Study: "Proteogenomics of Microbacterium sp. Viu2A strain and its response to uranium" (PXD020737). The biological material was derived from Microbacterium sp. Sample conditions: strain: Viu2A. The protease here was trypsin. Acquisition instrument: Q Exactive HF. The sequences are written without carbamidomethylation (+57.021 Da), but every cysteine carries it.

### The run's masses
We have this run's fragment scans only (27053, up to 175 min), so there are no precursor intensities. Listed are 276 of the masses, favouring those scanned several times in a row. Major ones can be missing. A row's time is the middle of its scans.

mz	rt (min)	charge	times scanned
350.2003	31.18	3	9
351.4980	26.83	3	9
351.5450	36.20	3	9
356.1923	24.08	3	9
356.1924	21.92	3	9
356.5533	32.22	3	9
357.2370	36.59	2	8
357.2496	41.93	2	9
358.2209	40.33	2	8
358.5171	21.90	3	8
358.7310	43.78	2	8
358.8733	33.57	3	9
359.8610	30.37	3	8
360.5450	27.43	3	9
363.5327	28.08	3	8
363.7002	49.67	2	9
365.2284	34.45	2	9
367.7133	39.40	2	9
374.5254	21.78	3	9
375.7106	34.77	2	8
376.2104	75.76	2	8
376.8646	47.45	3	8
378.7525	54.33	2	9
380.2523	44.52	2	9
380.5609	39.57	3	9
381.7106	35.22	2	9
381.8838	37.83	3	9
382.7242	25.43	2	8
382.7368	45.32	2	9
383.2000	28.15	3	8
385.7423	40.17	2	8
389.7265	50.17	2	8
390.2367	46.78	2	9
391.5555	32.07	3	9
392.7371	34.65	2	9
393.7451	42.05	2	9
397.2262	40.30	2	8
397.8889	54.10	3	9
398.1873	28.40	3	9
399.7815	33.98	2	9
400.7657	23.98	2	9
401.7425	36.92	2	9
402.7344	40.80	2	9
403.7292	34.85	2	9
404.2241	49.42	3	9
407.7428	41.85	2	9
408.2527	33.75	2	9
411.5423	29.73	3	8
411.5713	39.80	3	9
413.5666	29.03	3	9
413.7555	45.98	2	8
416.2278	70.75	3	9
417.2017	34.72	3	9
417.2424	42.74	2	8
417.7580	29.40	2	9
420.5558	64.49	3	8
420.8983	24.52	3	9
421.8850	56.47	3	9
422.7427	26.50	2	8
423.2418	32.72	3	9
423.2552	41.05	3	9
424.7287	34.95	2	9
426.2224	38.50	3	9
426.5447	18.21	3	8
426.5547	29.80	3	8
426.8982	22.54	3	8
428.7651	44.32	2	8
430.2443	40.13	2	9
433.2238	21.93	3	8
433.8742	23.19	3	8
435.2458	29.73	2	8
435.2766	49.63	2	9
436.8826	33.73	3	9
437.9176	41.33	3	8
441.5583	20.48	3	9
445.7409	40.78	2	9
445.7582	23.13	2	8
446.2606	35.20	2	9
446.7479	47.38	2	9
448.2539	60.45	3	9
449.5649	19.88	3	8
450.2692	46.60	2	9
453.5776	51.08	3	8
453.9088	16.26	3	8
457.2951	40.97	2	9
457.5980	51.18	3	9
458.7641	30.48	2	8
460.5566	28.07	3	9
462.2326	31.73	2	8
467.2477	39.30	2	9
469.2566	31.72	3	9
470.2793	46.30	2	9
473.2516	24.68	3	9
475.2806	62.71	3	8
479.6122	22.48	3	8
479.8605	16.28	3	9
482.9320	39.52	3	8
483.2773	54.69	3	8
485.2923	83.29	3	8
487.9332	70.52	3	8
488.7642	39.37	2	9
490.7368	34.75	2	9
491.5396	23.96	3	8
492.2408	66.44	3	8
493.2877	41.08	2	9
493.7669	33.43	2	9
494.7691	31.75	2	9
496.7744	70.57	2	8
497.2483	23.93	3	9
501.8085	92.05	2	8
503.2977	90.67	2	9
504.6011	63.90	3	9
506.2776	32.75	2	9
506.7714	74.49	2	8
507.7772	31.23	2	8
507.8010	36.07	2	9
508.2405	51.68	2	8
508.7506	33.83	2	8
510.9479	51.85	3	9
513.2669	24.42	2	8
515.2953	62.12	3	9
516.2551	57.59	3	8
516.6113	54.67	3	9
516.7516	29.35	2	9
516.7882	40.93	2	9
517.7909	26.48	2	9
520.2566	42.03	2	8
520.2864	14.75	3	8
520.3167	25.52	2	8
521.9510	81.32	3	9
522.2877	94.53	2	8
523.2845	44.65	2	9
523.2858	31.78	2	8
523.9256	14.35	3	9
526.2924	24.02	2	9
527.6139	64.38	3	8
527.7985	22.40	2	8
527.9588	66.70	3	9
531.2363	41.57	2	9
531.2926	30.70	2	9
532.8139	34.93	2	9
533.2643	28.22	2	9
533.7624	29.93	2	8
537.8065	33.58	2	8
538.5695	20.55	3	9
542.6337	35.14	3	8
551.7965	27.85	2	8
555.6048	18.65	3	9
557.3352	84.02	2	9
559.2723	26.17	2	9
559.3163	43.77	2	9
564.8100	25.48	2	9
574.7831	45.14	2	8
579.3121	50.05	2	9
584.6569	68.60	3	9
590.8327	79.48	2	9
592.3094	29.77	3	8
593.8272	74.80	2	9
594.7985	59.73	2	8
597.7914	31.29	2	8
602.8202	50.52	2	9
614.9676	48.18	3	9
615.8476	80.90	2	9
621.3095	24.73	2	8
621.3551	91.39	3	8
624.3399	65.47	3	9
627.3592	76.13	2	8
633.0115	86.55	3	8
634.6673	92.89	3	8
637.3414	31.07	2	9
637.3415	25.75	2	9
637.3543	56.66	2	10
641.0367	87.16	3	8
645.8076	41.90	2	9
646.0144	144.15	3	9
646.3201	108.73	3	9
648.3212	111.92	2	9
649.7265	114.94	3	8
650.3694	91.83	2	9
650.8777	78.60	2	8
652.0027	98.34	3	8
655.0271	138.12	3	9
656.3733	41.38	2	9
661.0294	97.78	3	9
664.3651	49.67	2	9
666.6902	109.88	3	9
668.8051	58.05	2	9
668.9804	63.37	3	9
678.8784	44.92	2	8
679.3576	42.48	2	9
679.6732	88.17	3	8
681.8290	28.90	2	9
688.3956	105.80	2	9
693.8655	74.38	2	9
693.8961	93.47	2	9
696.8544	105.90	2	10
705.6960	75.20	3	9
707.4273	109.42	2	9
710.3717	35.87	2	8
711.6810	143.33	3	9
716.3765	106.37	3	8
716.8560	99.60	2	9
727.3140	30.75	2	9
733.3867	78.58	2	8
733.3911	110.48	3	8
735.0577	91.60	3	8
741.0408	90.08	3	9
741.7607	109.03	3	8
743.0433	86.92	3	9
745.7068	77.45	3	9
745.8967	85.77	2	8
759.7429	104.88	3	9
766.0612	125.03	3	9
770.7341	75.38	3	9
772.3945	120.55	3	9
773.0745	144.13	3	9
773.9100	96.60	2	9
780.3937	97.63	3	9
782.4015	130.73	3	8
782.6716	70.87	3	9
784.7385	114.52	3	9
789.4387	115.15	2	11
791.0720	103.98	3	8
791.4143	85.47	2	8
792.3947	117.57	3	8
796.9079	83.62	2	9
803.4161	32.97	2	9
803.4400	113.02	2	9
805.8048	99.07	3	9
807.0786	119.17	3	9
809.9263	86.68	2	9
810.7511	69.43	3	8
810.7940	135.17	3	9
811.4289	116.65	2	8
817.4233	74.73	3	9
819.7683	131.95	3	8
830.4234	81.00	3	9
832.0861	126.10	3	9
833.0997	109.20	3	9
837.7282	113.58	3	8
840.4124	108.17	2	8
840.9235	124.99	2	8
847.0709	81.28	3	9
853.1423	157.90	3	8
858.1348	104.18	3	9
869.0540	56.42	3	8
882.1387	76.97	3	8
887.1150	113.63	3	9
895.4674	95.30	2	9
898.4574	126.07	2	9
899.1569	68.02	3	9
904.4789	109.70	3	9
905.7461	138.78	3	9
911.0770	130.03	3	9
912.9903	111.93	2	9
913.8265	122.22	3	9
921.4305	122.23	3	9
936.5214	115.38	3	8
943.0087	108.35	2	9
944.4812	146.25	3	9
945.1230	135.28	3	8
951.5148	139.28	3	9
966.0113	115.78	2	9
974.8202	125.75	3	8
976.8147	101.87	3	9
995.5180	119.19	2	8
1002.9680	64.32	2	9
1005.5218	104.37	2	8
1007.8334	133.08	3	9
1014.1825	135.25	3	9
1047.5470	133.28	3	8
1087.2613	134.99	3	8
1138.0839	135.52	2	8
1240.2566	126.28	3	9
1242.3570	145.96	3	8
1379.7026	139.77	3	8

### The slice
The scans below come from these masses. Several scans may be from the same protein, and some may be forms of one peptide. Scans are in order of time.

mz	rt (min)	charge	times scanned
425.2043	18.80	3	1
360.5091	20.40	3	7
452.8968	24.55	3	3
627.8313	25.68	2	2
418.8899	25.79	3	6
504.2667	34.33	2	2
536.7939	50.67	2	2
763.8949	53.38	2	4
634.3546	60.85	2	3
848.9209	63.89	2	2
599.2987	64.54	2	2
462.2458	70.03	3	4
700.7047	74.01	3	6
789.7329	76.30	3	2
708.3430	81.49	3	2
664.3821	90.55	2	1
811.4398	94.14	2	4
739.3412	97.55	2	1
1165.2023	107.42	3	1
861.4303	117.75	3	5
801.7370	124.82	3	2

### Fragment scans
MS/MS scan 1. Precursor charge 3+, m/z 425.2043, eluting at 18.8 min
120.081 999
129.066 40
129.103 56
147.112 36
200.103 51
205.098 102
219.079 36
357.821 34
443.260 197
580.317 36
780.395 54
Ranked matches:
- FGAAM[+15.9949]AEHPQAK	good
Protein: N5-carboxyaminoimidazole ribonucleotide synthase (purK, A0AAD3X4E4, Microbacterium maritypicum)
Fragment matches:
120.081  Imm-F
443.260  y4+
205.098  b2+
129.103  y1-H2O+
780.395  y7+
200.103  internal-QA
129.066  internal-GA
580.317  y5+
147.112  y1+
219.079  internal-AM[+15.9949]

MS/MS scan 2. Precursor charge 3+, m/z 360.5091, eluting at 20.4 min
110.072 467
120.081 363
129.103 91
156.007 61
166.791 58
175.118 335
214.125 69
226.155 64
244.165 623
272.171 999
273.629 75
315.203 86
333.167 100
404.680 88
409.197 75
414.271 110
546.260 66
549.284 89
Ranked matches:
- HRDHFDPR	firm
Protein: Iron-sulfur cluster-binding protein, RIESKE family (F6W70_08500, A0A4Y4B5T9, Microbacterium maritypicum)
Fragment matches:
272.171  y2+
110.072  Imm-H
120.081  Imm-F
175.118  y1+
404.680  b6++
409.197  b3+
273.629  b4++
546.260  b4+

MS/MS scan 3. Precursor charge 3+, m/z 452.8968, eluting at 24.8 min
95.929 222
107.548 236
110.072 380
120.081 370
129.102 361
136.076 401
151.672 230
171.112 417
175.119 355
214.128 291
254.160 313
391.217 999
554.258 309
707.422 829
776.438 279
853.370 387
Ranked matches:
- RPHIGGNAYSER	good
Protein: UDP-galactopyranose mutase (glf, A0AAD3ZZF5, Microbacterium maritypicum)
Fragment matches:
391.217  b3+
171.112  internal-IG
136.076  Imm-Y
853.370  y8+
110.072  Imm-H
175.119  y1+
254.160  b2+
554.258  y4+

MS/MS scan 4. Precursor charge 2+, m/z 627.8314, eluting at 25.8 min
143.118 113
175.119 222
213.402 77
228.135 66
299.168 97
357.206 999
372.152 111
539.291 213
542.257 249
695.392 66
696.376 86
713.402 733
Ranked matches:
- GLGAGADPEVGRR	good
Protein: Cell division protein FtsZ (ftsZ, A0ACD4BA80, Microbacterium maritypicum)
Fragment matches:
357.206  y6++
713.402  y6+
542.257  b7+
175.119  y1+
539.291  internal-PEVGR
143.118  a2+
299.168  b4+
696.376  y6-NH3+
228.135  b3+
695.392  y6-H2O+

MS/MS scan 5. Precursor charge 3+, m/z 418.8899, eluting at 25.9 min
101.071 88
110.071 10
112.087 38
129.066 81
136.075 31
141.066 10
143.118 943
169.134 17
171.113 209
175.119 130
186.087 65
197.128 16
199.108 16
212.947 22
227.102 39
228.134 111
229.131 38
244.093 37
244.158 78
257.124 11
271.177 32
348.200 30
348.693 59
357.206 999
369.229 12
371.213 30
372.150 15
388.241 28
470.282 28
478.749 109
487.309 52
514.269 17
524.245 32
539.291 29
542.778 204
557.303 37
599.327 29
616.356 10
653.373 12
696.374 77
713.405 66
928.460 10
Same neutral mass as scan 4, in a different charge state and at about the same time. Recurring here: that scan's b3+, y1+, y6+ and y6++.
Ranked matches:
- GLGAGADPEVGRR	firm
Protein: Cell division protein FtsZ (ftsZ, A0ACD4BA80, Microbacterium maritypicum)
Fragment matches:
357.206  y6++
143.118  a2+
171.113  b2+
542.778  y11++
175.119  y1+
228.134  b3+
478.749  y9++
101.071  internal-GA-CO
129.066  internal-GA
244.158  y4++
696.374  y6-NH3+
713.405  y6+
186.087  internal-GAG
348.693  y6-NH3++
487.309  y4+
227.102  internal-PE
112.087  Imm-R-NH3
244.093  internal-GAD
524.245  b7-H2O+
371.213  y3-NH3+
348.200  y6-H2O++
539.291  internal-PEVGR
470.282  y4-NH3+
388.241  y3+
514.269  y10++
199.108  internal-PE-CO
257.124  internal-GAGA
616.356  y5+

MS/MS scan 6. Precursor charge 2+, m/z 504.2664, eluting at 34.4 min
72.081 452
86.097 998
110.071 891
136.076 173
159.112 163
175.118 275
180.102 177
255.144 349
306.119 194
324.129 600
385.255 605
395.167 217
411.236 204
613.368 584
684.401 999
Ranked matches:
- ADHAIDLPR	firm
Protein: 2-isopropylmalate synthase (leuA, A0AAJ5VDW3, Microbacterium maritypicum)
Fragment matches:
684.401  y6+
86.097  Imm-L/I
110.071  Imm-H
385.255  y3+
324.129  b3+
613.368  y5+
255.144  y2-NH3+
175.118  y1+
395.167  b4+
411.236  y7++
306.119  b3-H2O+

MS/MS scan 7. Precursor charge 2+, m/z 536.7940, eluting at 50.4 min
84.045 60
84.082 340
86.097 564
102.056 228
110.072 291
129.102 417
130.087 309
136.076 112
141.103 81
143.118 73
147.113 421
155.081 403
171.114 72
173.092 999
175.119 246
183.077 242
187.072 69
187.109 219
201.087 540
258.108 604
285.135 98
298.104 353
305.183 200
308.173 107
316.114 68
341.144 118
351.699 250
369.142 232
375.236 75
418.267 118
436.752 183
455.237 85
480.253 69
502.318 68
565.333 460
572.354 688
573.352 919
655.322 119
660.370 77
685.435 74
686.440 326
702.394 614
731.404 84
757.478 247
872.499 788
Ranked matches:
- AEGLHFLGTK	firm
Protein: Glycine betaine ABC transporter substrate-binding protein (F6W70_16165, A0AAD3WZC9, Microbacterium maritypicum)
Fragment matches:
173.092  a2+
872.499  y8+
702.394  y6+
258.108  b3+
86.097  Imm-L/I
201.087  b2+
565.333  y5+
147.113  y1+
129.102  y1-H2O+
84.082  Imm-K-NH3
130.087  y1-NH3+
110.072  Imm-H
351.699  y6++
183.077  b2-H2O+
102.056  Imm-E
305.183  y3+
436.752  y8++
655.322  b6+
418.267  y4+
308.173  internal-GLH
285.135  internal-HF
455.237  internal-GLHF
143.118  internal-GL-CO
171.114  internal-GL
187.072  internal-EG
84.045  Imm-E-H2O

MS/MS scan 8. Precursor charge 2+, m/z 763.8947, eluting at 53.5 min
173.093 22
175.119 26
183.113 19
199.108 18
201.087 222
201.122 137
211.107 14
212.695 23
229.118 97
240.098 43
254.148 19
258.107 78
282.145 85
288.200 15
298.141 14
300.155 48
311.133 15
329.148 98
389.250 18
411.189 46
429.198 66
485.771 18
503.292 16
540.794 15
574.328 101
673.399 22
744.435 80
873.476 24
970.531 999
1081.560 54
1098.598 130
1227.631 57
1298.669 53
Ranked matches:
- EVAEQPEAVANTIR	firm
Protein: Glutamine--fructose-6-phosphate aminotransferase [isomerizing] (glmS, A0AAD3ZYG9, Microbacterium maritypicum)
Fragment matches:
970.531  y9+
201.087  internal-AE
201.122  a2+
1098.598  y10+
574.328  y5+
329.148  internal-AEQ
229.118  b2+
282.145  b3-H2O+
744.435  y7+
258.107  internal-EQ
429.198  b4+
1227.631  y11+
1081.560  y10-NH3+
1298.669  y12+
300.155  b3+
411.189  b4-H2O+
240.098  internal-EQ-H2O
175.119  y1+
873.476  y8+
673.399  y6+
173.093  internal-AE-CO
485.771  y9++
389.250  y3+
503.292  y4+
288.200  y2+
311.133  internal-AEQ-H2O
540.794  y10-H2O++
211.107  b2-H2O+
298.141  internal-PEA

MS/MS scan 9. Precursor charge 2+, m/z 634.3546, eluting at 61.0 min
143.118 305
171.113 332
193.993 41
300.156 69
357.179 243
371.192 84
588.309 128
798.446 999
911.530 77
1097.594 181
Ranked matches:
- AVADLPLGSTAPR	good
Protein: N5-carboxyaminoimidazole ribonucleotide synthase (purK, A0AAD3X4E4, Microbacterium maritypicum)
Fragment matches:
798.446  y8+
171.113  b2+
143.118  a2+
357.179  b4+
1097.594  y11+
588.309  y6+
911.530  y9+
300.156  internal-ADL

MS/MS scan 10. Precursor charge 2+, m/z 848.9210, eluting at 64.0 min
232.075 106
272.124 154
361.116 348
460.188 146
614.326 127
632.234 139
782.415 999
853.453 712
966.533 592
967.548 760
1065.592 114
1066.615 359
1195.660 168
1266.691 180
Ranked matches:
- DGVCAEVIAPAPAAAER	good
Protein: N5-carboxyaminoimidazole ribonucleotide synthase (purK, A0AAD3X4E4, Microbacterium maritypicum)
Fragment matches:
782.415  y8+
853.453  y9+
966.533  y10+
361.116  internal-CAE
272.124  b3+
460.188  internal-VCAE
632.234  b6+
614.326  y6+
232.075  internal-CA

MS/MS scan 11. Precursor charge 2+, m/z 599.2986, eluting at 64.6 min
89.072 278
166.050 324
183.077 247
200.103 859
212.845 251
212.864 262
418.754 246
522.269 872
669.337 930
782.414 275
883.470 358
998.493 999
Ranked matches:
- AQDTIFPSYR	firm
Protein: 2-oxoisovalerate dehydrogenase subunit alpha (F6W70_00380, A0AAD3X2B7, Microbacterium maritypicum)
Fragment matches:
998.493  y8+
669.337  y5+
522.269  y4+
200.103  b2+
883.470  y7+
782.414  y6+
183.077  b2-NH3+

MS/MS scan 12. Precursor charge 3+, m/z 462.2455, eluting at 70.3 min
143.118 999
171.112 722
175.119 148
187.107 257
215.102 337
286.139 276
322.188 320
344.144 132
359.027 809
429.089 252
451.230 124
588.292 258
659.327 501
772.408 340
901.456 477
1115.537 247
Ranked matches:
- VAVDVELAHEFR	firm
Protein: Glutamine--fructose-6-phosphate aminotransferase [isomerizing] (glmS, A0AAD3ZYG9, Microbacterium maritypicum)
Fragment matches:
143.118  a2+
171.112  b2+
659.327  y5+
901.456  y7+
772.408  y6+
215.102  internal-VD
322.188  y2+
286.139  y4-NH3++
588.292  y4+
187.107  internal-VD-CO
1115.537  y9+
175.119  y1+
344.144  internal-DVE
451.230  y3+

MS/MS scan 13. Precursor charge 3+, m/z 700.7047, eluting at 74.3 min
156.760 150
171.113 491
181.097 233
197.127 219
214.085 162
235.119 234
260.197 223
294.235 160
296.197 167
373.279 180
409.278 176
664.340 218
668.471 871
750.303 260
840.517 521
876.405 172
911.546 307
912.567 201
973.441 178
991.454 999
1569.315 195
Ranked matches: no reliable match

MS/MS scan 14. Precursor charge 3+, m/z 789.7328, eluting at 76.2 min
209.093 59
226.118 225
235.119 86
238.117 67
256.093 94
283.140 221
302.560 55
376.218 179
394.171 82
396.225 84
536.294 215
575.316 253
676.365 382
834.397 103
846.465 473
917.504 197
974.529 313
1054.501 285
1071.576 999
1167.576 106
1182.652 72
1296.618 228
Ranked matches:
- GSEFDGKIYGIEPGAGLTAQTQK	good
Protein: Glycine betaine ABC transporter substrate-binding protein (F6W70_16165, A0AAD3WZC9, Microbacterium maritypicum)
Fragment matches:
1071.576  y11+
846.465  y8+
676.365  y6+
974.529  y10+
1054.501  b10+
575.316  y5+
1296.618  b12+
226.118  internal-PGA
283.140  internal-PGAG
536.294  y11++
917.504  y9+
376.218  y3+
1167.576  b11+
834.397  b8+
256.093  b3-H2O+
396.225  internal-PGAGL

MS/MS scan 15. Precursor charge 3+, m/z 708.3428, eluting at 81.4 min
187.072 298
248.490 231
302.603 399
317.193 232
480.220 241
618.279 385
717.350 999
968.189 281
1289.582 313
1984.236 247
Ranked matches:
- DAVGHPWLSADASVVADDAAR	good
Protein: 3-keto-5-aminohexanoate cleavage protein (F6W70_15805, A0AAD3ZXN5, Microbacterium maritypicum)
Fragment matches:
717.350  y7+
618.279  y6+
1289.582  b13-H2O+
187.072  b2+
480.220  b5+
317.193  y3+

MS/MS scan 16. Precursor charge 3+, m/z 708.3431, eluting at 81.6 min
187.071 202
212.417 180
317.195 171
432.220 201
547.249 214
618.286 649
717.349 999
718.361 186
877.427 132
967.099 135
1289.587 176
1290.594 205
The same precursor as scan 15 and at about the same time. Shared peaks include scan 15's b2+, y3+, y6+ and y7+.
Ranked matches:
- DAVGHPWLSADASVVADDAAR	good
Protein: 3-keto-5-aminohexanoate cleavage protein (F6W70_15805, A0AAD3ZXN5, Microbacterium maritypicum)
Fragment matches:
717.349  y7+
618.286  y6+
547.249  y5+
1290.594  b13-H2O+ iso1
187.071  b2+
432.220  y4+
1289.587  b13-H2O+
317.195  y3+

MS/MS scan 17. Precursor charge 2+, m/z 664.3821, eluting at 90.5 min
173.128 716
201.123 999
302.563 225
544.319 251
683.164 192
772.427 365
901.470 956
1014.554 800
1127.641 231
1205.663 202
Ranked matches:
- TVLLEIDLQGAR	good
Protein: Guanylate kinase (gmk, A0ACD4BBA9, Microbacterium maritypicum)
Fragment matches:
201.123  b2+
901.470  y8+
1014.554  y9+
173.128  a2+
772.427  y7+
544.319  y5+
1127.641  y10+

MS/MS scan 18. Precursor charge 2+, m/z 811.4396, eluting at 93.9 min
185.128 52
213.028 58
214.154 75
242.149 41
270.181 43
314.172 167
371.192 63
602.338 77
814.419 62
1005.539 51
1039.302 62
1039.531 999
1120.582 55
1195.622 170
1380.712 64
Ranked matches:
- LAELGVPQPDWAAVR	good
Protein: N5-carboxyaminoimidazole ribonucleotide synthase (purK, A0AAD3X4E4, Microbacterium maritypicum)
Fragment matches:
1039.531  y9+
1195.622  y11+
314.172  b3+
602.338  y5+
371.192  internal-AELG
814.419  y7+
1120.582  y10-H2O+
185.128  b2+
270.181  internal-LGV
242.149  internal-AAV

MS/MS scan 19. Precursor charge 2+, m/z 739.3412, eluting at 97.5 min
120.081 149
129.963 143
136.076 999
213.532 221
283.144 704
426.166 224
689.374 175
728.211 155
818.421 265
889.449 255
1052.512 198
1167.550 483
Ranked matches:
- YFDYAEGALSWR	good
Protein: UDP-galactopyranose mutase (glf, A0AAD3ZZF5, Microbacterium maritypicum)
Fragment matches:
136.076  Imm-Y
283.144  a2+
1167.550  y10+
818.421  y7+
889.449  y8+
426.166  b3+
1052.512  y9+
689.374  y6+
120.081  Imm-F

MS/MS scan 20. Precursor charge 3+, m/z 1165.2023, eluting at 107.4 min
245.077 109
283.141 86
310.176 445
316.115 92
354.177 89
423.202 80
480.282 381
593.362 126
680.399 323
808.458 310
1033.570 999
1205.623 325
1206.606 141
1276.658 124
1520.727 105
Ranked matches:
- IINDGGVADYDGYSGDITFDEAGDPQGASIGIYK	good
Protein: ABC transporter substrate-binding protein (PWF71_04510, A0AAJ5VCV5, Microbacterium maritypicum)
Fragment matches:
1033.570  y10+
310.176  y2+
480.282  y4+
1205.623  y12+
680.399  y6+
808.458  y8+
593.362  y5+
1276.658  y13+
245.077  internal-DE
1520.727  y15+
316.115  internal-DEA
354.177  internal-PQGA
283.141  internal-PQG

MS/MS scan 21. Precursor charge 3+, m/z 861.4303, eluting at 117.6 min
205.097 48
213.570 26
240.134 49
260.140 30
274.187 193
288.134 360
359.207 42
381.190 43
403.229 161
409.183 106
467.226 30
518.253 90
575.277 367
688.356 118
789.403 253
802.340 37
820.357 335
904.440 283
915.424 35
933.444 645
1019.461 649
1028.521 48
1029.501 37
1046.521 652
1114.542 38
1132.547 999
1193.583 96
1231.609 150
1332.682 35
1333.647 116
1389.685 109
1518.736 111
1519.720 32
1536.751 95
Ranked matches:
- EAAHPEANIIFGTVIDDTLGDEVR	firm
Protein: Cell division protein FtsZ (ftsZ, A0ACD4BA80, Microbacterium maritypicum)
Fragment matches:
1132.547  y10+
1046.521  b10+
1019.461  y9+
933.444  b9+
575.277  y5+
820.357  b8+
904.440  y8+
789.403  y7+
274.187  y2+
403.229  y3+
1231.609  y11+
688.356  y6+
1333.647  b13-H2O+
1518.736  y14-H2O+
1389.685  y13+
409.183  b4+
1193.583  b11+
1536.751  y14+
518.253  y4+
1028.521  b10-H2O+
205.097  b4++
381.190  a4+
1114.542  y10-H2O+
1029.501  b10-NH3+
802.340  b8-H2O+
915.424  b9-H2O+
1332.682  y12+
1519.720  y14-NH3+
467.226  b9++

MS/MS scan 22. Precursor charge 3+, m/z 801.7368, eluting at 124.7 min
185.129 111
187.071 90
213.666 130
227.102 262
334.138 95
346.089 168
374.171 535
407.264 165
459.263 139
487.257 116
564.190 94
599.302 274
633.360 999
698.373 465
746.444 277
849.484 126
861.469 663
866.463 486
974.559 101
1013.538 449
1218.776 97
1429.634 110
Ranked matches:
- VPATSIEPAFADDDIDIPEFLK	good
Protein: Cell division protein FtsZ (ftsZ, A0ACD4BA80, Microbacterium maritypicum)
Fragment matches:
633.360  y5+
861.469  y7+
374.171  internal-PEF
866.463  b9+
698.373  b7+
1013.538  b10+
746.444  y6+
599.302  internal-PATSIE
227.102  internal-EP
346.089  internal-DDD
407.264  y3+
487.257  internal-IPEF
1429.634  b14+
974.559  y8+
334.138  internal-FAD
187.071  internal-AD

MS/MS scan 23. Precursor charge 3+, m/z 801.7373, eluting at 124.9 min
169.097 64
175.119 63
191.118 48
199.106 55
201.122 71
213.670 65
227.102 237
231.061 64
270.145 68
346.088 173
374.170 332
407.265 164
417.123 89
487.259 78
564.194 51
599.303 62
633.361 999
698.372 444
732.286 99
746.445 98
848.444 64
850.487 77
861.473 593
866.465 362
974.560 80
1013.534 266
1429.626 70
Same precursor as scan 22 and at about the same time. The peaks in common include scan 22's b7+, b9+, b10+, y3+, y5+, y6+, y7+ and y8+.
Ranked matches:
- VPATSIEPAFADDDIDIPEFLK	good
Protein: Cell division protein FtsZ (ftsZ, A0ACD4BA80, Microbacterium maritypicum)
Fragment matches:
633.361  y5+
861.473  y7+
698.372  b7+
866.465  b9+
374.170  internal-PEF
1013.534  b10+
227.102  internal-EP
346.088  internal-DDD
407.265  y3+
746.445  y6+
417.123  internal-ADDD
974.560  y8+
487.259  internal-IPEF
201.122  internal-SI
270.145  internal-PAT
231.061  internal-DD
848.444  b9-H2O+
169.097  internal-PA
599.303  internal-PATSIE
199.106  internal-EP-CO

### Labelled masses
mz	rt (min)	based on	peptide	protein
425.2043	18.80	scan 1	FGAAM[+15.9949]AEHPQAK	purK
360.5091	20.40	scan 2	HRDHFDPR	Iron-sulfur cluster-binding protein, RIESKE family (A0A4Y4B5T9)
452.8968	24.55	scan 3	RPHIGGNAYSER	glf
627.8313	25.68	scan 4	GLGAGADPEVGRR	ftsZ
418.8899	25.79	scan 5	GLGAGADPEVGRR	ftsZ
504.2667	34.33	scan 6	ADHAIDLPR	leuA
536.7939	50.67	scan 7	AEGLHFLGTK	Glycine betaine ABC transporter substrate-binding protein (A0AAD3WZC9)
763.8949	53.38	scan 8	EVAEQPEAVANTIR	glmS
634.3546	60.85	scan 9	AVADLPLGSTAPR	purK
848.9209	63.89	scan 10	DGVCAEVIAPAPAAAER	purK
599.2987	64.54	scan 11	AQDTIFPSYR	2-oxoisovalerate dehydrogenase subunit alpha (A0AAD3X2B7)
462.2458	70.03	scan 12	VAVDVELAHEFR	glmS
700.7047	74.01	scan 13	no label	-
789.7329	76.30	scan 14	GSEFDGKIYGIEPGAGLTAQTQK	Glycine betaine ABC transporter substrate-binding protein (A0AAD3WZC9)
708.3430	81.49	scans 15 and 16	DAVGHPWLSADASVVADDAAR	3-keto-5-aminohexanoate cleavage protein (A0AAD3ZXN5)
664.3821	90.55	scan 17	TVLLEIDLQGAR	gmk
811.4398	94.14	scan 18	LAELGVPQPDWAAVR	purK
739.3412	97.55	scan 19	YFDYAEGALSWR	glf
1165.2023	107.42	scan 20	IINDGGVADYDGYSGDITFDEAGDPQGASIGIYK	ABC transporter substrate-binding protein (A0AAJ5VCV5)
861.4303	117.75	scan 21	EAAHPEANIIFGTVIDDTLGDEVR	ftsZ
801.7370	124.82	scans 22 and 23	VPATSIEPAFADDDIDIPEFLK	ftsZ

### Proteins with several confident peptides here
- Scans 1, 9, 10 and 18: 4 peptides of N5-carboxyaminoimidazole ribonucleotide synthase (purK, A0AAD3X4E4, Microbacterium maritypicum). These scans cover residues 107-121, 209-225, 290-302 and 324-335 of its 374 residues.
- Scans 3 and 19: 2 peptides of UDP-galactopyranose mutase (glf, A0AAD3ZZF5, Microbacterium maritypicum). These scans cover residues 32-43 and 244-255 of its 378 residues.
- Scans 4, 5, 21, 22 and 23: 3 peptides of Cell division protein FtsZ (ftsZ, A0ACD4BA80, Microbacterium maritypicum). These scans cover residues 65-77, 281-304 and 359-380 of its 380 residues.
- Scans 7 and 14: 2 peptides of Glycine betaine ABC transporter substrate-binding protein (F6W70_16165, A0AAD3WZC9, Microbacterium maritypicum). These scans cover residues 146-168 and 232-241 of its 301 residues.
- Scans 8 and 12: 2 peptides of Glutamine--fructose-6-phosphate aminotransferase [isomerizing] (glmS, A0AAD3ZYG9, Microbacterium maritypicum). These scans cover residues 260-273 and 324-335 of its 615 residues.